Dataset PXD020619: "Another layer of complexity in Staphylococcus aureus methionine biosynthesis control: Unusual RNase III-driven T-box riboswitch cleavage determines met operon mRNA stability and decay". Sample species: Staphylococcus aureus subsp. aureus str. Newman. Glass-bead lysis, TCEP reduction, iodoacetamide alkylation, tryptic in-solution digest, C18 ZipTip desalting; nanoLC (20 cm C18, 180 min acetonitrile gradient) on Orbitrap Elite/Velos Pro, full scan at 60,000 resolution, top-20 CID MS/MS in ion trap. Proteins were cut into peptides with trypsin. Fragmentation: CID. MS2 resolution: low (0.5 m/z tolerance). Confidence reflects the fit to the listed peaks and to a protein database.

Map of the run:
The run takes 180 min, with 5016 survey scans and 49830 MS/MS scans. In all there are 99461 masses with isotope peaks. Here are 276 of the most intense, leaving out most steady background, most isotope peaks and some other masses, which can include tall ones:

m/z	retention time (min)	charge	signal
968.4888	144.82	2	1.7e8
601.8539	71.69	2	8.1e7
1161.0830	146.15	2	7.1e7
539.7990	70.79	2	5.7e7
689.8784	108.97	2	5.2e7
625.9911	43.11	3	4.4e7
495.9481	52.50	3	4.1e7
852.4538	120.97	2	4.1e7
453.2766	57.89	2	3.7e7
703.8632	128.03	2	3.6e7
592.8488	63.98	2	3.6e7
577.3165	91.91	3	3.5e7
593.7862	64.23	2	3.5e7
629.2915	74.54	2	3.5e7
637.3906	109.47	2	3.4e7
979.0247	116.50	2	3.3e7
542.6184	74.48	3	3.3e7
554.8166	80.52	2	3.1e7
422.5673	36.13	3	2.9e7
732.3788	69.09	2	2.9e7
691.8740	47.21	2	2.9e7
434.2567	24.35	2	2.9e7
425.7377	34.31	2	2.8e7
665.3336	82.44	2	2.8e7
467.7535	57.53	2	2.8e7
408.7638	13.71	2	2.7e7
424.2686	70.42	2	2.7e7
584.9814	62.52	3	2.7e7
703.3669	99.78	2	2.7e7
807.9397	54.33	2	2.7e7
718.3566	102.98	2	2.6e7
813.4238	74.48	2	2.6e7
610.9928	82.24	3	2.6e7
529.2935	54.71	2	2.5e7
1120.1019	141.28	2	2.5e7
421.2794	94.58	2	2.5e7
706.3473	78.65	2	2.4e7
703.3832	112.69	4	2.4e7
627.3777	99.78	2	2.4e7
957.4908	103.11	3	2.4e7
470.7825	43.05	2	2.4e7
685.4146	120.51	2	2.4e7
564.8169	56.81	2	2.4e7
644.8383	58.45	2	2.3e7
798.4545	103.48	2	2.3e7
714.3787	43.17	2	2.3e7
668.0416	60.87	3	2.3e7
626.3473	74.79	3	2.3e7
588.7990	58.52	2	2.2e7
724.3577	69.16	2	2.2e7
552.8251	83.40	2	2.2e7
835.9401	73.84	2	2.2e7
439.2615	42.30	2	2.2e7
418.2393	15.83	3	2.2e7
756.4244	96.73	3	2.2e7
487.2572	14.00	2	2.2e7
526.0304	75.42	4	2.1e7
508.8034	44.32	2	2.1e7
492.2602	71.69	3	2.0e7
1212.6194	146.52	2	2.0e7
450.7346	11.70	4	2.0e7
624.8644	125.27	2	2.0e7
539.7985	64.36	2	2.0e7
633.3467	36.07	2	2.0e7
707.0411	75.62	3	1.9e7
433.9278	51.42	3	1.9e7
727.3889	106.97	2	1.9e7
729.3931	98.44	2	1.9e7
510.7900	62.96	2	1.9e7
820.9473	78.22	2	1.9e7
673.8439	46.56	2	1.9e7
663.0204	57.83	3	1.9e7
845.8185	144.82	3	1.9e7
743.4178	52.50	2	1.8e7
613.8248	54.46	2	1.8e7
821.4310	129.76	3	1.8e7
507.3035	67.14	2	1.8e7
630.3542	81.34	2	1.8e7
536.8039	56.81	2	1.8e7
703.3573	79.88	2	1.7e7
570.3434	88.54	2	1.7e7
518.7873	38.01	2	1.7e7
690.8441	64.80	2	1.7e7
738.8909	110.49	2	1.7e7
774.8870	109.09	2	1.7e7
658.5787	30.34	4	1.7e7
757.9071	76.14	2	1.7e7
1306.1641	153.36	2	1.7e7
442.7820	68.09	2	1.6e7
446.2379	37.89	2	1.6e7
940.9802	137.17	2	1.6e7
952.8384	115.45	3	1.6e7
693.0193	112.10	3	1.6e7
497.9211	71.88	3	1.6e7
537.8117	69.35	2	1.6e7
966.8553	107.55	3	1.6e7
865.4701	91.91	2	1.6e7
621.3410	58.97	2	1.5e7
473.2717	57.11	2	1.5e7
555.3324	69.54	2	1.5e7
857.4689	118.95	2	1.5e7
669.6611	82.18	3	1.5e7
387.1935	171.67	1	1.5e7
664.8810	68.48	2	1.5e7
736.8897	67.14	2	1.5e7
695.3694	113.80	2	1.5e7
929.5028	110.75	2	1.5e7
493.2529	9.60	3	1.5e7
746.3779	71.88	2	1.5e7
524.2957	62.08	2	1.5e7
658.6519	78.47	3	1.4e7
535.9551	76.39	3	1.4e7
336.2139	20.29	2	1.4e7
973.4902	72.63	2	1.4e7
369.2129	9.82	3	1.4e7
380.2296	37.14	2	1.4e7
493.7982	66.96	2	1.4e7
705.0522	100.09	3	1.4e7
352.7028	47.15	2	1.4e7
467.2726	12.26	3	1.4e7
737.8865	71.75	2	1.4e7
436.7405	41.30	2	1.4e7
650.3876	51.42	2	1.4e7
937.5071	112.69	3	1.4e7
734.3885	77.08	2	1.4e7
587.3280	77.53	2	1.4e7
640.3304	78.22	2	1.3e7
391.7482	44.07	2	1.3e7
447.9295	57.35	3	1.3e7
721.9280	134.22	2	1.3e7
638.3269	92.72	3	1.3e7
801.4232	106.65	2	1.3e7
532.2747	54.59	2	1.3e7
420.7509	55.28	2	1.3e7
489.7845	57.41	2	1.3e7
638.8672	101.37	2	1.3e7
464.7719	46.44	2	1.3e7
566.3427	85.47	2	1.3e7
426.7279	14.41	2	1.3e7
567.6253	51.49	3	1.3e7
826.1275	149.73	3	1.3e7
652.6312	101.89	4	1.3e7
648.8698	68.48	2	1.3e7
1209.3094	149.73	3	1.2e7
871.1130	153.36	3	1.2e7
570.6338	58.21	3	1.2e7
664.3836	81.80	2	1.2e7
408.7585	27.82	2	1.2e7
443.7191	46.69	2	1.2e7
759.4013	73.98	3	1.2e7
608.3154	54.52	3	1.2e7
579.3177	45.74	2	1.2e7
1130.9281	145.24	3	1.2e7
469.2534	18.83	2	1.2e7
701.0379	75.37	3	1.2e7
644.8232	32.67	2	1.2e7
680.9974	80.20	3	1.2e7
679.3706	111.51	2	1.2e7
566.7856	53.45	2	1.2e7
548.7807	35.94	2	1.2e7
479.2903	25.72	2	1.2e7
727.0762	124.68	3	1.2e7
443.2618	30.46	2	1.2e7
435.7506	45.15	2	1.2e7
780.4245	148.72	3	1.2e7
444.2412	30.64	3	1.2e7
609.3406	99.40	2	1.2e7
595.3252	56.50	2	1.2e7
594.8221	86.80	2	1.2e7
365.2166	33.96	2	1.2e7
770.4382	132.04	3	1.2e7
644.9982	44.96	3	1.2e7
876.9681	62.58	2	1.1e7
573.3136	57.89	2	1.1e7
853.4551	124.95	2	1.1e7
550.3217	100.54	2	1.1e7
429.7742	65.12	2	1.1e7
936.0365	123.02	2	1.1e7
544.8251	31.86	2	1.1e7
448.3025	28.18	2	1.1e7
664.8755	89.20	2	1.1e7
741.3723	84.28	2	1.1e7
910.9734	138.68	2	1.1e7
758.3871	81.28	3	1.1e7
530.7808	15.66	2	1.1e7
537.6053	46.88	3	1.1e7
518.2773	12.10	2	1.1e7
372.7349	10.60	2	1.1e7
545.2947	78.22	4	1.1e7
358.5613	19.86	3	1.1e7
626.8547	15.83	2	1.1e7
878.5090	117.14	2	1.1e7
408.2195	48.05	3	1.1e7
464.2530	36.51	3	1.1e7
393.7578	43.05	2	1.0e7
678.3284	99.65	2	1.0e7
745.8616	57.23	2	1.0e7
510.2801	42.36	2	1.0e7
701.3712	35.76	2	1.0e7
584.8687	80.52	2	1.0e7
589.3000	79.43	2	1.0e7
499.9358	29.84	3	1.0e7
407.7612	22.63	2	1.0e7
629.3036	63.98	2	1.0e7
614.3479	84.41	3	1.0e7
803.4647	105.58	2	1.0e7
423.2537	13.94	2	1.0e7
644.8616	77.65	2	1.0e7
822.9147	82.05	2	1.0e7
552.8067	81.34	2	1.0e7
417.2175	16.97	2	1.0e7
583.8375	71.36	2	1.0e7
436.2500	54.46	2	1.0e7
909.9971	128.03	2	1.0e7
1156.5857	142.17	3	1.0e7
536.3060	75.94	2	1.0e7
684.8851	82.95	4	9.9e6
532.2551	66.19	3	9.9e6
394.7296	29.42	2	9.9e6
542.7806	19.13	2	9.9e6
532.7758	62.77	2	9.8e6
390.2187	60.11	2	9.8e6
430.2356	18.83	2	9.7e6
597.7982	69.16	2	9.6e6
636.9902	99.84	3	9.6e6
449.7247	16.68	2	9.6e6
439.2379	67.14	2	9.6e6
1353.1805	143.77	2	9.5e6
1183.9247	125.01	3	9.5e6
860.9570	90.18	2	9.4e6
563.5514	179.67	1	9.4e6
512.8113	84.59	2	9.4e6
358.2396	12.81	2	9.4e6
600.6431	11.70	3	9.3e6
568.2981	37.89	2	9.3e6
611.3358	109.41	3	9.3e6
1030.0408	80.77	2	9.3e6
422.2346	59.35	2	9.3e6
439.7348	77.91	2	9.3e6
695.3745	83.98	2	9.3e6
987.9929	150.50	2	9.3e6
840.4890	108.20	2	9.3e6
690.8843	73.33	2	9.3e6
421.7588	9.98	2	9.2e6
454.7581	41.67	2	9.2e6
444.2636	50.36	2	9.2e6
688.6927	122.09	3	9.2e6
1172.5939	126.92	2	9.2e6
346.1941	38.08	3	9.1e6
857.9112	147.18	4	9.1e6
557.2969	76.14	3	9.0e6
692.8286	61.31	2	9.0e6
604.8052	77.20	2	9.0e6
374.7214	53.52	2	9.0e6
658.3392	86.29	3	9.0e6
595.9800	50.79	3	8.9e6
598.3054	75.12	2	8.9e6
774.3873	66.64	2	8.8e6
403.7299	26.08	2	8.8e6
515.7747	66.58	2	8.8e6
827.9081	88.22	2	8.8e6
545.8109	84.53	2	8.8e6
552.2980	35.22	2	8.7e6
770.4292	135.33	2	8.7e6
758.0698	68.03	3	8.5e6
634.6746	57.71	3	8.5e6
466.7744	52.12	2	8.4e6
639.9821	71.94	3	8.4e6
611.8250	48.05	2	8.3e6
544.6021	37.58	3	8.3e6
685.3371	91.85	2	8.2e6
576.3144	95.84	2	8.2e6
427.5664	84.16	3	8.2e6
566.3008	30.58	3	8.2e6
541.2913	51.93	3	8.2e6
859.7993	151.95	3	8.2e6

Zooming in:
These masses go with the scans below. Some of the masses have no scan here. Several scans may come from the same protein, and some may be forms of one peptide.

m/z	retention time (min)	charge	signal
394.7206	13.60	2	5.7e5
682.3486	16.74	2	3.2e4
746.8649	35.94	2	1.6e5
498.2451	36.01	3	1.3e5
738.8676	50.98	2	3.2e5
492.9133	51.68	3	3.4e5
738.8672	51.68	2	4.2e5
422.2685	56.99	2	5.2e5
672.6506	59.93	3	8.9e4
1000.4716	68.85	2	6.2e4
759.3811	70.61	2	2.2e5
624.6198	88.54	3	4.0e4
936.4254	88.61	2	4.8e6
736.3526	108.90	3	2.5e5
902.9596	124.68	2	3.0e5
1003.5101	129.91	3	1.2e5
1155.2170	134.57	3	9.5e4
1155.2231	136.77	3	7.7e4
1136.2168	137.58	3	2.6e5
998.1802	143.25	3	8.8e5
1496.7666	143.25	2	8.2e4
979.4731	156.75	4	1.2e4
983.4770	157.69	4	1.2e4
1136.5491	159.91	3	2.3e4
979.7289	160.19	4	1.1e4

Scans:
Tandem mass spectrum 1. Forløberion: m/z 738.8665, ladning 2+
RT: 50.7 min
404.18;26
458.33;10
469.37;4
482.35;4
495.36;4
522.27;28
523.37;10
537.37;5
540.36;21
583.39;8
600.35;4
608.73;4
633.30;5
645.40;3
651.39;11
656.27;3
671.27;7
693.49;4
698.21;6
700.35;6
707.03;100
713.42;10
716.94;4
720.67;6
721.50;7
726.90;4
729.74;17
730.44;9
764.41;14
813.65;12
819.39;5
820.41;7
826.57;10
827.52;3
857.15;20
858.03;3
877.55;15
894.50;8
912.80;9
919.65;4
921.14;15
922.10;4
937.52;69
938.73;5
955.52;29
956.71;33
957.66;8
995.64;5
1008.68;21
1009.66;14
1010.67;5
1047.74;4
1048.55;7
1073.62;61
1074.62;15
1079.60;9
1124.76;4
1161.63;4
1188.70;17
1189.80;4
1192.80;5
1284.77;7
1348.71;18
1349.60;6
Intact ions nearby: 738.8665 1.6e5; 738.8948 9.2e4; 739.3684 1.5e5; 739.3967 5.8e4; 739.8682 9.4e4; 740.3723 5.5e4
Best match: KC(cam)DPVILEPM(ox)MK
Match confidence: tentative, 55%
Also possible: KC(cam)DPVILEPMM(ox)K, tentative, 45%
Localization is not certain.
Protein: Elongation factor G (fusA, P68790)
Peak assignments for the leading candidate:
b8-H2O: 937.52
y9: 1073.62
b8: 955.52
y4: 522.27
b3: 404.18
y11: 1348.71
y10: 1188.70
precursor-H2O 2+: 729.74
y9 isotope: 1074.62
y7: 877.55
y6: 764.41
y5: 651.39
b6: 713.42
y4 isotope: 523.37
b7: 826.57
b5-NH3: 583.39
y11 isotope: 1349.60
y9 2+: 537.37
y5-H2O: 633.30
y10 isotope: 1189.80
b5: 600.35
b7 isotope: 827.52

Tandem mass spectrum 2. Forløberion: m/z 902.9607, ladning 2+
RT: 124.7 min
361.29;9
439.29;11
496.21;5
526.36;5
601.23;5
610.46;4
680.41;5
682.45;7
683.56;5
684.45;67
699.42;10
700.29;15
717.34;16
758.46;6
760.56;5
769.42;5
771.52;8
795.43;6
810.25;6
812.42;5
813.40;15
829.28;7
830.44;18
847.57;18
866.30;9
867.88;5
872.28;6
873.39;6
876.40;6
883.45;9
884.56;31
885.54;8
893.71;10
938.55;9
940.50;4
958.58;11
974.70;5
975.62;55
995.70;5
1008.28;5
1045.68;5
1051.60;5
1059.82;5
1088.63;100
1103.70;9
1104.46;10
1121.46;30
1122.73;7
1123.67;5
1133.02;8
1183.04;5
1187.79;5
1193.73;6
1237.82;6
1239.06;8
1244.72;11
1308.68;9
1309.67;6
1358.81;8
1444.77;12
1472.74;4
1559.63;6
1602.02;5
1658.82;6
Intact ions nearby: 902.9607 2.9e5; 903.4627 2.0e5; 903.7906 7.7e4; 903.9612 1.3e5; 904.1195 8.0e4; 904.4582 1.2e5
Best match: DAMENGVLAGYPLIDVK
Match confidence: confident, 99%
Protein: Elongation factor G (fusA, P68790)
Peak assignments:
y10: 1088.63
y6: 684.45
y9: 975.62
b11: 1121.46
b8: 830.44
y7: 847.57
b7: 717.34
b8-NH3: 813.40
b7-NH3: 700.29
b14: 1444.77
y12: 1244.72
y9-NH3 or b10: 958.58
b7-H2O: 699.42
b11-NH3: 1104.46
b9-H2O: 883.45
y3: 361.29
y13: 1358.81
a9: 873.39
b16: 1658.82
y11: 1187.79
b8-H2O: 812.42
b6-NH3: 601.23
b10-H2O: 940.50

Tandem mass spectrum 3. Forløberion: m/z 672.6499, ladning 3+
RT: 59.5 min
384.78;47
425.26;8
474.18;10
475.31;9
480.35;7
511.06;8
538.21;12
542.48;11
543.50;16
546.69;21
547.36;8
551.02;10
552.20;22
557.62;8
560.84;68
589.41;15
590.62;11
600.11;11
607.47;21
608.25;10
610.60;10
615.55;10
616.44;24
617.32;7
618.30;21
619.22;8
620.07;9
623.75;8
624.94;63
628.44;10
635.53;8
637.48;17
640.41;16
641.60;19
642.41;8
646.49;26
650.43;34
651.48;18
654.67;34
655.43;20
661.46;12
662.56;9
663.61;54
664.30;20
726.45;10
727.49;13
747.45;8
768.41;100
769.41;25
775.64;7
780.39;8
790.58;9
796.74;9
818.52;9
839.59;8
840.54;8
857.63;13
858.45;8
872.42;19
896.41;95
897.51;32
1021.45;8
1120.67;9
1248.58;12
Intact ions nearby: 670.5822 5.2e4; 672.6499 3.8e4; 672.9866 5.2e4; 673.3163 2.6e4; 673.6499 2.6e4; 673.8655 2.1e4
Best match: KEFNVEC(cam)NVGAPM(ox)VSYR
Match confidence: fairly confident, 90%
Protein: Elongation factor G (fusA, P68790)
Peak assignments:
y6: 768.41
y8: 896.41
b9 2+: 560.84
b11 2+: 624.94
y6 2+: 384.78
y8 isotope: 897.51
y6 isotope: 769.41
b5: 618.30
b12-H2O 2+: 664.30
b10 2+: 589.41
b11: 1248.58
b14 2+: 796.74
b9: 1120.67
b8: 1021.45
b8 2+: 511.06
y3: 425.26
y11 2+: 635.53
b6: 747.45
b5 isotope: 619.22
y7: 839.59

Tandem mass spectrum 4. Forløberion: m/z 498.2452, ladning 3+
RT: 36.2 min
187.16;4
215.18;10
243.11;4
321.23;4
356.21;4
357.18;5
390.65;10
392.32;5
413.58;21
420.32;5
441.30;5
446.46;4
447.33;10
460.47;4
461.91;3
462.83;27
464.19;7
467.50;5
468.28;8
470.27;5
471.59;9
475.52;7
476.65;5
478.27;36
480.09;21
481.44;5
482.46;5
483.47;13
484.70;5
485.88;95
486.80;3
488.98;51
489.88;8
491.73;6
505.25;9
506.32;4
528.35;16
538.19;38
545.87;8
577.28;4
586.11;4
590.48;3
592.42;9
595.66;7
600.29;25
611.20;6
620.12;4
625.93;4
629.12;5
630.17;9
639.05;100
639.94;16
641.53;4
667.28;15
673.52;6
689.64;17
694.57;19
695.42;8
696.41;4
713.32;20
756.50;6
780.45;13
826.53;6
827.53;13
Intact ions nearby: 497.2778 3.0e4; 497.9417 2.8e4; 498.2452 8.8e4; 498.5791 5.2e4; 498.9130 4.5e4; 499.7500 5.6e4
Best match: KC(cam)DPVILEPM(ox)M(ox)K
Match confidence: confident, 99%
Protein: Elongation factor G (fusA, P68790)
Peak assignments:
y4: 538.19
b8 2+: 478.27
b5: 600.29
b7 2+: 413.58
b6: 713.32
y5: 667.28
y6: 780.45
y6 2+: 390.65
y7 2+: 447.33
b7: 826.53
y3: 441.30
b6 2+: 357.18

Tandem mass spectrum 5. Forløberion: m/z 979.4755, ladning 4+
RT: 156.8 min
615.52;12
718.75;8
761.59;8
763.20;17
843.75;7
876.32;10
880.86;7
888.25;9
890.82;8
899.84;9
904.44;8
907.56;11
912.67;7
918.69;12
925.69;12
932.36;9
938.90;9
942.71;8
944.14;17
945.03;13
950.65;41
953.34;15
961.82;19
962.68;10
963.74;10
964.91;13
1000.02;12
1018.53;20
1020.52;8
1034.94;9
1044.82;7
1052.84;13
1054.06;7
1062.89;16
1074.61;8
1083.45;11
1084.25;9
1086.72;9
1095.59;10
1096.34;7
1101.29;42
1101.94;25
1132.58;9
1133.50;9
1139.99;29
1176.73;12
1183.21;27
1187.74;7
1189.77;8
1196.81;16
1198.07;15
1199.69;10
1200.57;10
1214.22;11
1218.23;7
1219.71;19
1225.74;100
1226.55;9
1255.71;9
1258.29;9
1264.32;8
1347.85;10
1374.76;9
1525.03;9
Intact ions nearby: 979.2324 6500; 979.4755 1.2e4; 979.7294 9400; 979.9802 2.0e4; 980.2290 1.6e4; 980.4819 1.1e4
Best match: LQEEDPTFHAHTDEETGQVIIGGMGELHLDILVDR
Match confidence: fairly confident, 90%
Protein: Elongation factor G (fusA, P68790)
Peak assignments:
y33 3+: 1225.74
y30 3+ or b30 3+: 1101.29
y19 2+: 1018.53
y22 2+: 1198.07
y17 2+: 925.69
y5: 615.52
b19 2+: 1083.45
y21 2+ or y31-H2O 3+: 1133.50
b13 2+: 761.59
b15 2+: 890.82

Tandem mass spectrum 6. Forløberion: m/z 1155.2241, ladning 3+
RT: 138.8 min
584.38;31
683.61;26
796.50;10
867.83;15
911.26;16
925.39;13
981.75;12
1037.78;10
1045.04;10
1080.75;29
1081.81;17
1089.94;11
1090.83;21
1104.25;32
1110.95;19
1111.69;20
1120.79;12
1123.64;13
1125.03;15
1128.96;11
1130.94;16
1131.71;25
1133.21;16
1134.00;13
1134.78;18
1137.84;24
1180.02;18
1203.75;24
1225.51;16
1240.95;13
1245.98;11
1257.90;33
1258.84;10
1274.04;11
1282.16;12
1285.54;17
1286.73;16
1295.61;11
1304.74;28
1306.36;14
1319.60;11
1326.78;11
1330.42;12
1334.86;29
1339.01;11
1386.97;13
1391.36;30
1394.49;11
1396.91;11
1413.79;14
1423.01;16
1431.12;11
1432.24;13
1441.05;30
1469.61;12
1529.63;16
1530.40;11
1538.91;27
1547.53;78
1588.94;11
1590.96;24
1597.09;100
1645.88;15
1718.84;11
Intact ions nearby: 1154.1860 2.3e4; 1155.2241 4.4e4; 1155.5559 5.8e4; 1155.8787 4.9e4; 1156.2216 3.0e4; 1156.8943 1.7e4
Best match: (cam)-GQYGDVHIEFTPNETGAGFEFENAIVGGVVPR
Match confidence: tentative, 40%
Also possible: GQYGDVH(cam)IEFTPNETGAGFEFENAIVGGVVPR, doubtful, 20%; GQYGD(cam)VHIEFTPNETGAGFEFENAIVGGVVPR, doubtful, 5%; other, doubtful, 35%
Localization is not certain.
Protein: Elongation factor G (fusA, P68790), if the peptide is right
Peak assignments for the leading candidate:
b30 2+: 1597.09
b29 2+: 1547.53
y12: 1257.90
b20 2+: 1104.25
y6: 584.38
b26 2+: 1441.05
b25 2+: 1391.36
y21 2+: 1080.75
b24 2+: 1334.86
b11: 1304.74
y7: 683.61
y15: 1590.96
b10: 1203.75
y9: 867.83
y13: 1386.97
b27 2+: 1469.61
y10: 981.75
y26 2+: 1394.49
y12 isotope: 1258.84

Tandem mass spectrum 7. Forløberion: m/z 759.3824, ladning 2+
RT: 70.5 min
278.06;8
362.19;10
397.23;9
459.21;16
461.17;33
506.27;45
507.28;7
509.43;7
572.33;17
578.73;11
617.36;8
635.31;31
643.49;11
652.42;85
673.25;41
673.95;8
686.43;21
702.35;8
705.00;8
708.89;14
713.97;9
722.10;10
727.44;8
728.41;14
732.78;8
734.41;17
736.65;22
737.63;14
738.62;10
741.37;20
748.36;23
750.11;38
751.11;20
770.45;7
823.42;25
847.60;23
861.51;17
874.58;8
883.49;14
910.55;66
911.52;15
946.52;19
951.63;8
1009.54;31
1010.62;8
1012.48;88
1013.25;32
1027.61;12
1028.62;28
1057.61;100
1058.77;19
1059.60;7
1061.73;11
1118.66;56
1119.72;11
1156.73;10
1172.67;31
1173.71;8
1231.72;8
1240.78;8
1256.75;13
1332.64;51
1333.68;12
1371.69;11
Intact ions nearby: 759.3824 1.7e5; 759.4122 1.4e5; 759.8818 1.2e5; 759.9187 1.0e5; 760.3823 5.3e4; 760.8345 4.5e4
Best match: (cam)-KC(cam)DPVILEPMMK
Match confidence: tentative, 60%
Also possible: K(cam)C(cam)DPVILEPMMK, doubtful, 30%
Localization is not certain.
Protein: Elongation factor G (fusA, P68790)
Peak assignments for the leading candidate:
y9: 1057.61
b8: 1012.48
y11: 1332.64
y4: 506.27
precursor-H2O 2+: 750.11
b3: 461.17
y5: 635.31
y10: 1172.67
y6: 748.36
b11 2+: 686.43
y9 isotope: 1058.77
y7: 861.51
b7: 883.49
y11 isotope: 1333.68
b11: 1371.69
y10 isotope: 1173.71
b10: 1240.78
y2: 278.06
y5-H2O: 617.36
y4 isotope: 507.28
b6: 770.45

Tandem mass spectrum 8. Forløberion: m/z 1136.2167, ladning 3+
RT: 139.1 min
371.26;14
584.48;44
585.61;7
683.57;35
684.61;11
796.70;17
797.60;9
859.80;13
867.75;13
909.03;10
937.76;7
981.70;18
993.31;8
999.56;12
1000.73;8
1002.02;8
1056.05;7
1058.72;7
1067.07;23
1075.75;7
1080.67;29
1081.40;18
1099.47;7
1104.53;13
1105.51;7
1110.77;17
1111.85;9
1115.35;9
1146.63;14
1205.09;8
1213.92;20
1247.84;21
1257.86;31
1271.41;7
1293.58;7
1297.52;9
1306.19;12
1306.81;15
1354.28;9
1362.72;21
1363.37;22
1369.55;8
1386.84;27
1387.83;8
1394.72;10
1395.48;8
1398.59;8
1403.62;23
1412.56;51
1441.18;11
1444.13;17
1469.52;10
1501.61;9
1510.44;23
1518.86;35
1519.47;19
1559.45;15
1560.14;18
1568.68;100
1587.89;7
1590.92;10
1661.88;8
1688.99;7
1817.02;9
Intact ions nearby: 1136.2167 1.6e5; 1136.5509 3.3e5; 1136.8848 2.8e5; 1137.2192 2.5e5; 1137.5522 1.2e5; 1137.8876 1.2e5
Best match: GQYGDVHIEFTPNETGAGFEFENAIVGGVVPR
Match confidence: confident, 99%
Protein: Elongation factor G (fusA, P68790)
Peak assignments:
b30 2+: 1568.68
b26 2+: 1412.56
y6: 584.48
b29 2+: 1518.86
y7: 683.57
y12: 1257.86
y21 2+: 1080.67
y13: 1386.84
b11: 1247.84
b25 2+: 1362.72
b22 2+: 1213.92
y10: 981.70
y8: 796.70
y27 2+: 1444.13
y11: 1110.77
b30-H2O 2+: 1559.45
b10: 1146.63
y3: 371.26
y9: 867.75
b24 2+: 1306.19
b9: 999.56
y7 isotope: 684.61
b17 2+: 909.03
y15: 1590.92
b28 2+: 1469.52
b17: 1817.02
y11 isotope: 1111.85
y8 isotope: 797.60
y28 2+: 1501.61
y16: 1661.88
b9 isotope: 1000.73
y13 isotope: 1387.83
b20 2+: 1075.75
b14: 1587.89
y6 isotope: 585.61
b18 2+: 937.76
b15: 1688.99

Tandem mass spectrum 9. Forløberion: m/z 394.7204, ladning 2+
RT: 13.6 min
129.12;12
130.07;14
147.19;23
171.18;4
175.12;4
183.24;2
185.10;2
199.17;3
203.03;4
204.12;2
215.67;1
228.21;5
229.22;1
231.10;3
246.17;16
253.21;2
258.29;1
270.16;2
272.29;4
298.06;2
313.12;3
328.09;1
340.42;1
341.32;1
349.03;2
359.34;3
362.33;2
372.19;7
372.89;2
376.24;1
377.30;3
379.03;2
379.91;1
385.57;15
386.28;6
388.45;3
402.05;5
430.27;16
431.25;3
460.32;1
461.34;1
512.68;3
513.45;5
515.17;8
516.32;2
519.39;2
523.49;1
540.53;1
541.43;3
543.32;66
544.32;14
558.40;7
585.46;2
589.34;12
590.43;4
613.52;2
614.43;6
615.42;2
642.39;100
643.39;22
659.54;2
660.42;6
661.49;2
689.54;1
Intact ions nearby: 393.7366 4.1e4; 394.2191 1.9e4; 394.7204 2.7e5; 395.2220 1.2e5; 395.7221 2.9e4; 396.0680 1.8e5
Best match: M(ox)T(-h2o)QALVK
Match confidence: fairly confident, 90%
Protein: Elongation factor G (fusA, P68790)
Peak assignments:
b6: 642.39
b5: 543.32
y1: 147.19
b6 isotope: 643.39
b4 or y4: 430.27
y2: 246.17
precursor-H2O 2+: 385.57
y1-NH3: 130.07
b5 isotope: 544.32
y1-H2O: 129.12
y5: 558.40
a6: 614.43
y2-H2O: 228.21
y3: 359.34
y5-NH3: 541.43
b2: 231.10

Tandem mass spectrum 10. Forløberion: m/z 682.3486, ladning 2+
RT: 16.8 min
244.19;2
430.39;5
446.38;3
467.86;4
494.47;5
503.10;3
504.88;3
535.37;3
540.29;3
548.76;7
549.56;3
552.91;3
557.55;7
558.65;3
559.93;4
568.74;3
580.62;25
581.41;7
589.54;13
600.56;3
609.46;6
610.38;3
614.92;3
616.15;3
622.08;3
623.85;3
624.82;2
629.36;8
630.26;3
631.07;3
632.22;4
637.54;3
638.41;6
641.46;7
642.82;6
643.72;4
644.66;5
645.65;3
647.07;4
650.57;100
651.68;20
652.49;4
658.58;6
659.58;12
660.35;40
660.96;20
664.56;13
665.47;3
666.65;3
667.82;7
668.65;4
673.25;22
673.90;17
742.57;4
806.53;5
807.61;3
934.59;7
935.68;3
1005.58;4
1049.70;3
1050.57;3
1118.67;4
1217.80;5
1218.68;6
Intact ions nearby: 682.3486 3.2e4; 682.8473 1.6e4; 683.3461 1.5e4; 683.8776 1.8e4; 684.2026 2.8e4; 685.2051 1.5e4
Best match: ADQDKM(ox)TQALVK
Match confidence: confident, 99%
Protein: Elongation factor G (fusA, P68790)
Peak assignments:
y10-H2O 2+: 580.62
precursor-H2O 2+: 673.25
y10 2+: 589.54
y6: 659.58
y6-H2O: 641.46
b11: 1217.80
b9: 1005.58
b10: 1118.67
y9: 1049.70
y9 isotope: 1050.57

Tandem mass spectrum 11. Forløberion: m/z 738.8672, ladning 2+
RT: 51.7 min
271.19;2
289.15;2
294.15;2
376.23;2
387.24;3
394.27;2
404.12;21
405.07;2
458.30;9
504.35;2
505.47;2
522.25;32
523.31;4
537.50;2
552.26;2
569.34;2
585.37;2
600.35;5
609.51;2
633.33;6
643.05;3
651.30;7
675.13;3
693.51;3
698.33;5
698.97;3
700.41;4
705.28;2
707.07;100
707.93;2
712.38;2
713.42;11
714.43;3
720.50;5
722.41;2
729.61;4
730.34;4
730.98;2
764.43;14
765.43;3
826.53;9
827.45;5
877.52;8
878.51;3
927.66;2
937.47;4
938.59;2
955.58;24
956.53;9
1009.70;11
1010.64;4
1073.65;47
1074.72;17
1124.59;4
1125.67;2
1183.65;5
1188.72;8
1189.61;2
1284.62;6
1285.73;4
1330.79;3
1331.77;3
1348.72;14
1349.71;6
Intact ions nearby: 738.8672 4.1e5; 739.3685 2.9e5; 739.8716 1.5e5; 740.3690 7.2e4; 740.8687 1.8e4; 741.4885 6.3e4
Relative to scan 4, this peptide measures about 15.99 Da lighter. Shared peaks include that scan's b5, b6 and b7. Shifted by that mass: scan 4's y4 to 522.25, y5 to 651.30, y6 to 764.43.
Best match: KC(cam)DPVILEPMM(ox)K
Match confidence: fairly confident, 95%
Protein: Elongation factor G (fusA, P68790)
Peak assignments:
y9: 1073.65
y4: 522.25
b8: 955.58
b3: 404.12
y9 isotope: 1074.72
y6: 764.43
y11: 1348.72
b6: 713.42
b8 isotope: 956.53
b7: 826.53
y7: 877.52
y10: 1188.72
y5: 651.30
y11 isotope: 1349.71
y5-H2O: 633.33
b10: 1183.65
b5: 600.35
b7 isotope: 827.45
y4 isotope: 523.31
b8-H2O: 937.47
b3-NH3: 387.24
y7 isotope: 878.51
y6 isotope: 765.43
y11 2+: 675.13
b6 isotope: 714.43
y10 isotope: 1189.61
y2: 294.15
y4-H2O: 504.35
b3 isotope: 405.07
a3: 376.23
b2: 289.15
b2-H2O: 271.19

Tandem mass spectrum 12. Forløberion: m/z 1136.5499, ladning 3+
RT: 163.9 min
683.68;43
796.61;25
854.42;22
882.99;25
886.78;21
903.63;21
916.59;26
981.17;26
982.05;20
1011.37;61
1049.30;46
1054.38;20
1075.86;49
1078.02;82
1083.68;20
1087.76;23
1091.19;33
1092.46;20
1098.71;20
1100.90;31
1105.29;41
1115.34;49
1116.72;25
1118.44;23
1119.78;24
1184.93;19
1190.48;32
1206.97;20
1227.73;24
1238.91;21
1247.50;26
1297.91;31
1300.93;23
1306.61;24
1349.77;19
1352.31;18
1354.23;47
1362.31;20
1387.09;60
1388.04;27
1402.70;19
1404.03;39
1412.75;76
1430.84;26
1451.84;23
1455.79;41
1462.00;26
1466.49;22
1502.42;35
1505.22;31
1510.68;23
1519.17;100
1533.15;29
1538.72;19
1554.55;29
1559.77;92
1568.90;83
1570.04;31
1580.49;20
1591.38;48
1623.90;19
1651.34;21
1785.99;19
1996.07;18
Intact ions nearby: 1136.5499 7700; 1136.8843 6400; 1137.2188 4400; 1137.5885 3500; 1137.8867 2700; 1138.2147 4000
Compared with scan 8, this peptide measures about 1.00 Da heavier. The peaks in common include that scan's b11, b20 2+, b24 2+, b26 2+, b29 2+, b30 2+, y7 and y8.
Best match: GQYGDVHIEFTPN(deam)ETGAGFEFENAIVGGVVPR
Match confidence: tentative, 50%
Also possible: GQ(deam)YGDVHIEFTPNETGAGFEFENAIVGGVVPR, doubtful, 10%; other, tentative, 40%
Localization is not certain.
Protein: Elongation factor G (fusA, P68790), if the peptide is right
Peak assignments for the leading candidate:
b29 2+: 1519.17
b30-H2O 2+: 1559.77
b30 2+: 1568.90
b26 2+: 1412.75
b19 2+: 1011.37
b20 2+: 1075.86
b25-H2O 2+: 1354.23
y7: 683.68
b11: 1247.50
y8: 796.61
b24 2+: 1306.61
b29-NH3 2+ or b29-H2O 2+: 1510.68
a10: 1118.44

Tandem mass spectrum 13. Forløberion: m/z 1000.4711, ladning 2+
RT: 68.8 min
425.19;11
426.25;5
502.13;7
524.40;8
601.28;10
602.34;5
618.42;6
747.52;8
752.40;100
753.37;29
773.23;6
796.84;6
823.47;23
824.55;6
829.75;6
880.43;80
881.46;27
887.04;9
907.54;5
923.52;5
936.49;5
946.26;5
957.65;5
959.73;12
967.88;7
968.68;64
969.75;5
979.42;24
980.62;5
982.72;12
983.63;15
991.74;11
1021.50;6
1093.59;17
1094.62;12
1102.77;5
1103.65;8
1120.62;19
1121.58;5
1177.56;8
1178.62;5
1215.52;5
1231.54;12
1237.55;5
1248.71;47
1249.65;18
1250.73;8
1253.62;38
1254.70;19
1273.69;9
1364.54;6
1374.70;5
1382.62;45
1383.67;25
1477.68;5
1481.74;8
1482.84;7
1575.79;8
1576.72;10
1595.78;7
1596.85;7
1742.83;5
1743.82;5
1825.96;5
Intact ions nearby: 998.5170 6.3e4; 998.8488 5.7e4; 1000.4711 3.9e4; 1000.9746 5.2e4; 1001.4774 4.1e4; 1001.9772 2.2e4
Relative to scan 3, the neutral mass is about 16.00 Da lighter. Shared peaks include scan 3's b5, b6, b8, b9, b11 and y3. Shifted by that mass: that scan's y6 to 752.40, y7 to 823.47, y8 to 880.43.
Best match: KEFNVEC(cam)NVGAPMVSYR
Match confidence: confident, 99%
Protein: Elongation factor G (fusA, P68790)
Peak assignments:
y6: 752.40
y8: 880.43
b11: 1248.71
y12: 1382.62
y11: 1253.62
y6 isotope: 753.37
y8 isotope: 881.46
y12 isotope: 1383.67
y9: 979.42
y7: 823.47
b9: 1120.62
y11 isotope: 1254.70
b11 isotope: 1249.65
y10: 1093.59
y10 isotope: 1094.62
b11-NH3: 1231.54
precursor-H2O 2+: 991.74
y3: 425.19
b5-NH3: 601.28
b14 isotope: 1576.72
b6: 747.52
y4: 524.40
b14: 1575.79
y13: 1481.74
b10: 1177.56
b9-NH3: 1103.65
y14 isotope: 1596.85
y14: 1595.78
y13 isotope: 1482.84
y7 isotope: 824.55
y12-H2O: 1364.54
b8: 1021.50
b5: 618.42
b7: 907.54
y15 isotope: 1743.82
b5-NH3 isotope: 602.34
y15: 1742.83
b10 isotope: 1178.62
b9 isotope: 1121.58
b16: 1825.96
y16 2+: 936.49

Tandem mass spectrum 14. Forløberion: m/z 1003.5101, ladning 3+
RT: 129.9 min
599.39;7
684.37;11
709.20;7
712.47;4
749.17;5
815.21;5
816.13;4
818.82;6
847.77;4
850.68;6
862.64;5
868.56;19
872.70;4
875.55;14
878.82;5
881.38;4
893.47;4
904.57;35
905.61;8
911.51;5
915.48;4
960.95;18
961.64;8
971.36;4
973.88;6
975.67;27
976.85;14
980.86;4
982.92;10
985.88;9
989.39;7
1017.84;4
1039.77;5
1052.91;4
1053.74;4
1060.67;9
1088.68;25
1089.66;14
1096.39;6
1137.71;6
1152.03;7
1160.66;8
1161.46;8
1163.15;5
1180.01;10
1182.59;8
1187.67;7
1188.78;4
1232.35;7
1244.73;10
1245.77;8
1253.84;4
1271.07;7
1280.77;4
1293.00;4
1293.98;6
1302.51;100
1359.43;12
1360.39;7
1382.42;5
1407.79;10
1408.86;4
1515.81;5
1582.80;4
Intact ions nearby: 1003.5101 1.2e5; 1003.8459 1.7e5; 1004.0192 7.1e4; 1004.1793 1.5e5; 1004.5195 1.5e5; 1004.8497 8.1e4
Best match: EYIPSVEAGLKDAM(ox)EN(deam)GVLAGYPLIDVK
Match confidence: tentative, 40%
Also possible: other, tentative, 60%
Protein: Elongation factor G (fusA, P68790), if the peptide is right
Peak assignments:
y25 2+ or b12: 1302.51
y8: 904.57
y9 or y18 2+: 975.67
y10: 1088.68
y25 3+: 868.56
b18 2+: 960.95
y10 isotope: 1089.66
y6: 684.37
y12: 1244.73
y20 2+: 1060.67
y8 isotope: 905.61
y22 2+: 1160.66
y12 isotope: 1245.77
b22 2+: 1163.15
b26 2+: 1382.42
y24 2+: 1253.84

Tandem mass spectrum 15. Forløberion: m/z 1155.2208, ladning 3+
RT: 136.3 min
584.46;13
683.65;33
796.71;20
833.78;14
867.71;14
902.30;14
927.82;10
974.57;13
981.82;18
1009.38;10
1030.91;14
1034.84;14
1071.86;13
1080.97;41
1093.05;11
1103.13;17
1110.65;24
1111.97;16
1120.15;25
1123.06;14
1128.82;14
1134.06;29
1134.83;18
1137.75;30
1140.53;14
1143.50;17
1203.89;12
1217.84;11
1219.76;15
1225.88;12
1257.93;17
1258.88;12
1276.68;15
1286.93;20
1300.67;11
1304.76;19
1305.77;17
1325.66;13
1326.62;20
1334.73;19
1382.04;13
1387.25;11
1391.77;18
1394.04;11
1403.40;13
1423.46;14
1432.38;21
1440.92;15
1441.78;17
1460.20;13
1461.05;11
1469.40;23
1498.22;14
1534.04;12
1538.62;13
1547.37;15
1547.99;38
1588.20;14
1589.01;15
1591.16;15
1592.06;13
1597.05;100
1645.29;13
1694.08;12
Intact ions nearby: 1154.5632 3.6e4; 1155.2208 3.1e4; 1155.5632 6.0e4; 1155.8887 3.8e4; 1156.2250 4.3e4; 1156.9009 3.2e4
Best match: (cam)-GQYGDVHIEFTPNETGAGFEFENAIVGGVVPR
Match confidence: tentative, 45%
Also possible: GQYGD(cam)VHIEFTPNETGAGFEFENAIVGGVVPR, doubtful, 10%; GQYGDVH(cam)IEFTPNETGAGFEFENAIVGGVVPR, doubtful, 5%; other, tentative, 40%
Localization is not certain.
Protein: Elongation factor G (fusA, P68790), if the peptide is right
Peak assignments for the leading candidate:
b30 2+: 1597.05
y21 2+: 1080.97
y7: 683.65
b27 2+: 1469.40
y8: 796.71
b24 2+: 1334.73
b11: 1304.76
y10: 981.82
b11 isotope: 1305.77
y12: 1257.93
b26 2+: 1440.92
b29 2+: 1547.37
y15: 1591.16
y9: 867.71
y6: 584.46
y15 isotope: 1592.06
y12 isotope: 1258.88
y14: 1534.04

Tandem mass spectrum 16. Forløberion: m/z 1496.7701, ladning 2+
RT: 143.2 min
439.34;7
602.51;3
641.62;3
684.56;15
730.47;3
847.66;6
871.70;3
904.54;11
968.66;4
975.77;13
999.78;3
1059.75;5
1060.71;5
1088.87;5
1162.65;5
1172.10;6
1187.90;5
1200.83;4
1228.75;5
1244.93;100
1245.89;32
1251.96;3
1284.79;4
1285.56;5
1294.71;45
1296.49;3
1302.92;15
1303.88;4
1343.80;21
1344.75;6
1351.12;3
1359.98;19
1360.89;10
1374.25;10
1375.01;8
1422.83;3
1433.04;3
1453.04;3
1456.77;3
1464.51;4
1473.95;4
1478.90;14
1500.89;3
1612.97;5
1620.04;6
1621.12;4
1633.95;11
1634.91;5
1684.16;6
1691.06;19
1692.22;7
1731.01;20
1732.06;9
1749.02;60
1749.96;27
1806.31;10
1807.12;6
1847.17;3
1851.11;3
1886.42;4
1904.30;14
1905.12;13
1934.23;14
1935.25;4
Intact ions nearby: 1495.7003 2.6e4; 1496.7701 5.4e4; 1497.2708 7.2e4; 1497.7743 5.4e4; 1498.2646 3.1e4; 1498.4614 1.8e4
Against scan 2, this peptide measures about 1187.62 Da heavier. Shared peaks include that scan's y6, y7, y9, y10 and y12. Shifted by that mass: scan 2's b7 to 1905.12 (b18 here).
Best match: EYIPSVEAGLKDAMEN(deam)GVLAGYPLIDVK
Match confidence: confident, 98%
Protein: Elongation factor G (fusA, P68790)
Peak assignments:
y12: 1244.93
b16: 1749.02
y12 isotope: 1245.89
b16 isotope: 1749.96
b16-H2O: 1731.01
y16: 1691.06
y13: 1359.98
y6: 684.56
b12: 1302.92
y18: 1934.23
b18: 1905.12
y9: 975.77
y8: 904.54
b15: 1633.95
y13 isotope: 1360.89
b26 2+: 1374.25
b16-H2O isotope: 1732.06
y16 isotope: 1692.22
y7: 847.66
y15: 1620.04
y10: 1088.87
b10: 1059.75
b15 isotope: 1634.91
b12-H2O: 1284.79
y15 isotope: 1621.12
y18 isotope: 1935.25
b12 isotope: 1303.88
b8-H2O: 871.70
y26 2+: 1351.12

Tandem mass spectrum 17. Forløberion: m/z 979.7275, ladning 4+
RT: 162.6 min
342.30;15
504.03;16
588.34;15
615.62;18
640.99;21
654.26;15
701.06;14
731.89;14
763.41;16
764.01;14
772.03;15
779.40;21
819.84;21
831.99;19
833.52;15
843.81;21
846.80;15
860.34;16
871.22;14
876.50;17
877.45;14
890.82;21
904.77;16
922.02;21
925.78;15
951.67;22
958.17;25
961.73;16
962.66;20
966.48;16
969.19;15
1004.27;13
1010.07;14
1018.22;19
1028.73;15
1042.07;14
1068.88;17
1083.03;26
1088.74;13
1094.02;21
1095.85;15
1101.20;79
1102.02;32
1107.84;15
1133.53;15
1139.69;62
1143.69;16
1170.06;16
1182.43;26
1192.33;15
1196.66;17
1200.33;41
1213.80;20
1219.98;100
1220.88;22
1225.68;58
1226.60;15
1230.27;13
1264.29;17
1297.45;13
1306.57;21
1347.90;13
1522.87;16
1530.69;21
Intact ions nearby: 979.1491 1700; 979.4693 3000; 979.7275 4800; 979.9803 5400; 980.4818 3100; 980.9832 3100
Best match: LQEEDPTFHAHTDEETGQVIIGGMGELHLDILVDR isolated at M+1
Match confidence: doubtful, 30%
Also possible: other, leaning, 70%
Protein: Elongation factor G (fusA, P68790), if the peptide is right
Peak assignments:
y30 3+ or b30 3+: 1101.20
b20 2+ or y31 3+: 1139.69
y33 3+: 1225.68
y15 2+: 819.84
b15 2+: 890.82
y7: 843.81
y9: 1094.02
y19 2+: 1018.22
y5 or b5: 615.62
y20 2+ or y29 3+: 1068.88
y17 2+: 925.78
y21 2+: 1133.53
y24 3+: 871.22

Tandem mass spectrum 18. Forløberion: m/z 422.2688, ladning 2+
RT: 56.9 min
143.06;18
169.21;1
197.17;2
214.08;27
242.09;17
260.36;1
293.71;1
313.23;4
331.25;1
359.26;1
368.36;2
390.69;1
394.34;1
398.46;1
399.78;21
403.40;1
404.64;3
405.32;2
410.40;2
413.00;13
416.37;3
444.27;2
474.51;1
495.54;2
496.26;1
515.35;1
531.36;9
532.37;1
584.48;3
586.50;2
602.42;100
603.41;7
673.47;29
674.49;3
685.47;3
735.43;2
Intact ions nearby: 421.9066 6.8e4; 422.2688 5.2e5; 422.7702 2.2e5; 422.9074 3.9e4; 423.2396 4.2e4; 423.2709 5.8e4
Best match: (cam)-IAASLALK
Match confidence: leaning, 80%
Also possible: other, doubtful, 20%
Protein: Elongation factor G (fusA, P68790), if the peptide is right
Peak assignments:
y6: 602.42
y7: 673.47
a2: 214.08
a1: 143.06
b2: 242.09
precursor-H2O 2+: 413.00
y5: 531.36
y6 isotope: 603.41
y7 isotope: 674.49
y5 isotope: 532.37

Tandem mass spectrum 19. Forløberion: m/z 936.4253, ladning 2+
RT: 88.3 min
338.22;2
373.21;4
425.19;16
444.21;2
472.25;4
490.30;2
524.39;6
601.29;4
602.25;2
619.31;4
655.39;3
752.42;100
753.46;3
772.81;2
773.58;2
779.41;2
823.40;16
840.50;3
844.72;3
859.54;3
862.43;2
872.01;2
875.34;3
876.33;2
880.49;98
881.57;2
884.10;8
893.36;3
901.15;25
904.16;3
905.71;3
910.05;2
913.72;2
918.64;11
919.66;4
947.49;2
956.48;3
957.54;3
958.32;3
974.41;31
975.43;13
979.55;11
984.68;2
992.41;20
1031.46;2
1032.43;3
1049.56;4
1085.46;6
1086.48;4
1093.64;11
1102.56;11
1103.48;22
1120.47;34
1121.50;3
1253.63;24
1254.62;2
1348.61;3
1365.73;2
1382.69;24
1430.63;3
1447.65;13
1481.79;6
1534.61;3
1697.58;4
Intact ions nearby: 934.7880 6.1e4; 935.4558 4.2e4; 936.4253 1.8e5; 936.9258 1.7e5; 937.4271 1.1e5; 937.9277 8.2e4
Against scan 13, this peptide measures about 128.09 Da lighter. Shared peaks include that scan's y6, y7, y8, y9, y10, y11, y12 and y13. Moved by the same mass: that scan's b5 to 490.30 (b4 here), b6 to 619.31 (b5 here), b7 to 779.41 (b6 here), b8 to 893.36 (b7 here), b9 to 992.41 (b8 here).
Best match: EFNVEC(cam)NVGAPMVSYR
Match confidence: confident, 99%
Protein: Elongation factor G (fusA, P68790)
Peak assignments:
y6: 752.42
y8: 880.49
b10: 1120.47
b8-H2O: 974.41
y12: 1382.69
y11: 1253.63
b10-NH3: 1103.48
b8: 992.41
y7: 823.40
y3: 425.19
b13: 1447.65
b10-H2O: 1102.56
y9: 979.55
y10: 1093.64
y4: 524.39
y13: 1481.79
b3-H2O: 373.21
b5: 619.31
b9: 1049.56
b4-H2O: 472.25
b5-H2O: 601.29
b14: 1534.61
y6 isotope: 753.46
b7: 893.36
b12: 1348.61
b13-NH3: 1430.63
y5: 655.39
b7-H2O: 875.34
b10 isotope: 1121.50
b9-NH3: 1032.43
b9-H2O: 1031.46
y8 isotope: 881.57
b6: 779.41
y15 2+: 872.01
y8-H2O: 862.43
y2: 338.22
y11 isotope: 1254.62
y12-NH3: 1365.73
b4: 490.30

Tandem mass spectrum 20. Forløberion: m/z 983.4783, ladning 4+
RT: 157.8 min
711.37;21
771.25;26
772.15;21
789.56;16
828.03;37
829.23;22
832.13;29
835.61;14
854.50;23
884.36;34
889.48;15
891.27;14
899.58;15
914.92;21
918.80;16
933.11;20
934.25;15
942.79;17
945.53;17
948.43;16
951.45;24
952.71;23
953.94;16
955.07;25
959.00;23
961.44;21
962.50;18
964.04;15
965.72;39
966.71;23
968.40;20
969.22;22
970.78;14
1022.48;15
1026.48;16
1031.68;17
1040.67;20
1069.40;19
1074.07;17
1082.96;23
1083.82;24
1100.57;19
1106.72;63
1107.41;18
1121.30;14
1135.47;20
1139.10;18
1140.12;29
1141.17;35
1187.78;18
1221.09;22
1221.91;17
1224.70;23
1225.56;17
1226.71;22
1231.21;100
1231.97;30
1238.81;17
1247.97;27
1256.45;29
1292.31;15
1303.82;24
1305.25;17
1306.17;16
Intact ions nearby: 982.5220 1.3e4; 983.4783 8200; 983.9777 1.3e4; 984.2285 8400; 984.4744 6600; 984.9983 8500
Best match: LQEEDPTFHAHTDEETGQVIIGGM(ox)GELHLDILVDR
Match confidence: fairly confident, 90%
Protein: Elongation factor G (fusA, P68790)
Peak assignments:
y21 2+: 1141.17
b19 2+: 1082.96

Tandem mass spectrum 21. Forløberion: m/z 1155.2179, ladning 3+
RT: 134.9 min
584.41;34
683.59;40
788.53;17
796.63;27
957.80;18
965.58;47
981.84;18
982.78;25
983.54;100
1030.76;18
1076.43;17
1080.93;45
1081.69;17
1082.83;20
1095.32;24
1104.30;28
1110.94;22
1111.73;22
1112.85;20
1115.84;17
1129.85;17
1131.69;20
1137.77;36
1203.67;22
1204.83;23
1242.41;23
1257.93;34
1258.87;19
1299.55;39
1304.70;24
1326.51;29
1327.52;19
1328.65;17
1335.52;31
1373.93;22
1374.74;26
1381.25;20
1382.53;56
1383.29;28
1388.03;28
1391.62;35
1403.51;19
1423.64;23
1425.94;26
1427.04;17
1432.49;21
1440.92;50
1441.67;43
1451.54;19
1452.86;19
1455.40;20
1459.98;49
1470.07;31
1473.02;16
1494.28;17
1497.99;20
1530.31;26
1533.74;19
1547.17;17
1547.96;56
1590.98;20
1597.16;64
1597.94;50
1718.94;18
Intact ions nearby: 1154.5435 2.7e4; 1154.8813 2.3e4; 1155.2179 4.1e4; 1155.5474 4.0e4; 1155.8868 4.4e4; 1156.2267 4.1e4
Best match: (cam)-GQYGDVHIEFTPNETGAGFEFENAIVGGVVPR
Match confidence: tentative, 40%
Also possible: GQYGDVH(cam)IEFTPNETGAGFEFENAIVGGVVPR, doubtful, 25%; GQYGD(cam)VHIEFTPNETGAGFEFENAIVGGVVPR, doubtful, 5%; GQYGDVHIE(cam)FTPNETGAGFEFENAIVGGVVPR, doubtful, 5%; other, doubtful, 25%
Localization is not certain.
Protein: Elongation factor G (fusA, P68790), if the peptide is right
Peak assignments for the leading candidate:
b30 2+: 1597.16
b25-H2O 2+: 1382.53
b26 2+: 1440.92
y21 2+: 1080.93
y7: 683.59
b23 2+: 1299.55
b25 2+: 1391.62
y6: 584.41
y12: 1257.93
b20 2+: 1104.30
y8: 796.63
b11: 1304.70
b20-H2O 2+: 1095.32
b22 2+: 1242.41
y23 2+: 1204.83
y11: 1110.94
b10: 1203.67
b28 2+: 1497.99
y15: 1590.98
y12 isotope: 1258.87
y14: 1533.74
y10: 981.84
y17: 1718.94
b19-H2O 2+: 1030.76

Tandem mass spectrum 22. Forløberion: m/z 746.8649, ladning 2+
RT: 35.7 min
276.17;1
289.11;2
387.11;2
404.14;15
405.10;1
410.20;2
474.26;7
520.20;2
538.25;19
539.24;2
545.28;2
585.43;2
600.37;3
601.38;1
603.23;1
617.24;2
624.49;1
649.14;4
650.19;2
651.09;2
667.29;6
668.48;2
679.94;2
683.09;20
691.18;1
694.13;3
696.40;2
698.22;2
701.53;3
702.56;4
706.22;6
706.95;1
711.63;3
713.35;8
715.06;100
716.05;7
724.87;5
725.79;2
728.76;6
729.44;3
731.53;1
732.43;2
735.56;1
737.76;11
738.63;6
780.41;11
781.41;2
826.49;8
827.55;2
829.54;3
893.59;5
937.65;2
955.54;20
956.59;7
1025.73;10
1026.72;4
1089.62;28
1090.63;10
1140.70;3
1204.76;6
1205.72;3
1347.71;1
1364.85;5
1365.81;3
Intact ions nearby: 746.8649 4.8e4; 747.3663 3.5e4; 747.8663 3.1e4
The same neutral mass as scan 4, in a different charge state and at about the same time. Shared peaks include scan 4's b5, b6, b7, y4, y5 and y6.
Best match: KC(cam)DPVILEPM(ox)M(ox)K
Match confidence: confident, 99%
Protein: Elongation factor G (fusA, P68790)
Peak assignments:
y9: 1089.62
y11 2+: 683.09
b8: 955.54
y4: 538.25
b3: 404.14
precursor-H2O 2+: 737.76
y6: 780.41
y9 isotope: 1090.63
b7: 826.49
b6: 713.35
b8 isotope: 956.59
y5: 667.29
y10: 1204.76
y7: 893.59
b5: 600.37
y10 isotope: 1205.72
b3-NH3: 387.11
b7 isotope: 827.55
b2: 289.11
y4-H2O: 520.20
y4 isotope: 539.24
b6-NH3: 696.40
y5 isotope: 668.48
y6 isotope: 781.41
b3 isotope: 405.10
b5 isotope: 601.38

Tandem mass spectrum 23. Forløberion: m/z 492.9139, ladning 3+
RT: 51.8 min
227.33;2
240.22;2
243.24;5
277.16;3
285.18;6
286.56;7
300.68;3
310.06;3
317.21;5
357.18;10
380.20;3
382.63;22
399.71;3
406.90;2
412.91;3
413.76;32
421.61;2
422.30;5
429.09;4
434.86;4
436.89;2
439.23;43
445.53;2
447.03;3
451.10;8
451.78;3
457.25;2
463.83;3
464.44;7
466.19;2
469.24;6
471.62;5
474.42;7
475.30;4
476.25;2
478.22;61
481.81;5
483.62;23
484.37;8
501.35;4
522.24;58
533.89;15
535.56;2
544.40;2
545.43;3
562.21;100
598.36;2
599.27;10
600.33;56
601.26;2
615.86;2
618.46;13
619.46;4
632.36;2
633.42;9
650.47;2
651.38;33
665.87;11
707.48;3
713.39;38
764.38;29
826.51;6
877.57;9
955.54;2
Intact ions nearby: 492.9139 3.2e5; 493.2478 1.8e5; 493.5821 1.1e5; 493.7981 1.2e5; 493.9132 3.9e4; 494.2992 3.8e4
Same neutral mass as scan 11, at another charge and at about the same time. Shared peaks include scan 11's b5, b6, b7, b8, y4, y5, y6 and y7.
Best match: KC(cam)DPVILEPMM(ox)K
Match confidence: leaning, 65%
Also possible: KC(cam)DPVILEPM(ox)MK, doubtful, 35%
Localization is not certain.
Protein: Elongation factor G (fusA, P68790)
Peak assignments for the leading candidate:
b8 2+: 478.22
y4: 522.24
b5: 600.33
y7 2+: 439.23
b6: 713.39
y5: 651.38
b7 2+: 413.76
y6: 764.38
y6 2+: 382.63
b11 2+ or y11-H2O 2+: 665.87
b6 2+: 357.18
y7: 877.57
y5-H2O: 633.42
b7: 826.51
b4: 501.35
y2-NH3: 277.16
b5 2+: 300.68
b5 isotope: 601.26
b8: 955.54

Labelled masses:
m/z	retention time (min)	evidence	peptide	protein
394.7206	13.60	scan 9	M(ox)T(-h2o)QALVK	fusA
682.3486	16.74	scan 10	ADQDKM(ox)TQALVK	fusA
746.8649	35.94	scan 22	KC(cam)DPVILEPM(ox)M(ox)K	fusA
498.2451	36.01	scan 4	KC(cam)DPVILEPM(ox)M(ox)K	fusA
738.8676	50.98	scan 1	KC(cam)DPVILEPM(ox)MK (site uncertain)	fusA
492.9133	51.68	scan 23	KC(cam)DPVILEPMM(ox)K (site uncertain)	fusA
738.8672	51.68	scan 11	KC(cam)DPVILEPMM(ox)K	fusA
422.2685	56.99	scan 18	(cam)-IAASLALK (uncertain)	fusA, if the peptide is right
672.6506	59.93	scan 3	KEFNVEC(cam)NVGAPM(ox)VSYR	fusA
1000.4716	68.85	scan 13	KEFNVEC(cam)NVGAPMVSYR	fusA
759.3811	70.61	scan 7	(cam)-KC(cam)DPVILEPMMK (site uncertain)	fusA
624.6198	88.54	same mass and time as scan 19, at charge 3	EFNVEC(cam)NVGAPMVSYR	fusA
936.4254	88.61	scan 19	EFNVEC(cam)NVGAPMVSYR	fusA
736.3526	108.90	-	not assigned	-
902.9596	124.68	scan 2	DAMENGVLAGYPLIDVK	fusA
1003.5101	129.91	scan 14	EYIPSVEAGLKDAM(ox)EN(deam)GVLAGYPLIDVK (only a guess)	fusA, if the peptide is right
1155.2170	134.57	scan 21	(cam)-GQYGDVHIEFTPNETGAGFEFENAIVGGVVPR (only a guess)	fusA, if the peptide is right
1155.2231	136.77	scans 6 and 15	(cam)-GQYGDVHIEFTPNETGAGFEFENAIVGGVVPR (only a guess)	fusA, if the peptide is right
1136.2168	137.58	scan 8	GQYGDVHIEFTPNETGAGFEFENAIVGGVVPR	fusA
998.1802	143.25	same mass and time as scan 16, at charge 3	EYIPSVEAGLKDAMEN(deam)GVLAGYPLIDVK	fusA
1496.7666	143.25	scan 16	EYIPSVEAGLKDAMEN(deam)GVLAGYPLIDVK	fusA
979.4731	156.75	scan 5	LQEEDPTFHAHTDEETGQVIIGGMGELHLDILVDR	fusA
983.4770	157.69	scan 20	LQEEDPTFHAHTDEETGQVIIGGM(ox)GELHLDILVDR	fusA
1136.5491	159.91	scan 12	GQYGDVHIEFTPN(deam)ETGAGFEFENAIVGGVVPR (uncertain)	fusA, if the peptide is right
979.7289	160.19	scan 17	LQEEDPTFHAHTDEETGQVIIGGMGELHLDILVDR isolated at M+1 (only a guess)	fusA, if the peptide is right

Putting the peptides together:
- Scans 1, 2, 3, 4, 5, 7, 8, 9, 10, 11, 13, 16, 19, 20, 22 and 23: 9 peptides of Elongation factor G (fusA, P68790). These scans cover residues 418-464, 467-483, 504-563 and 595-606 of its 693 residues. Scans 6, 12, 14, 15, 17, 18 and 21 may belong here too.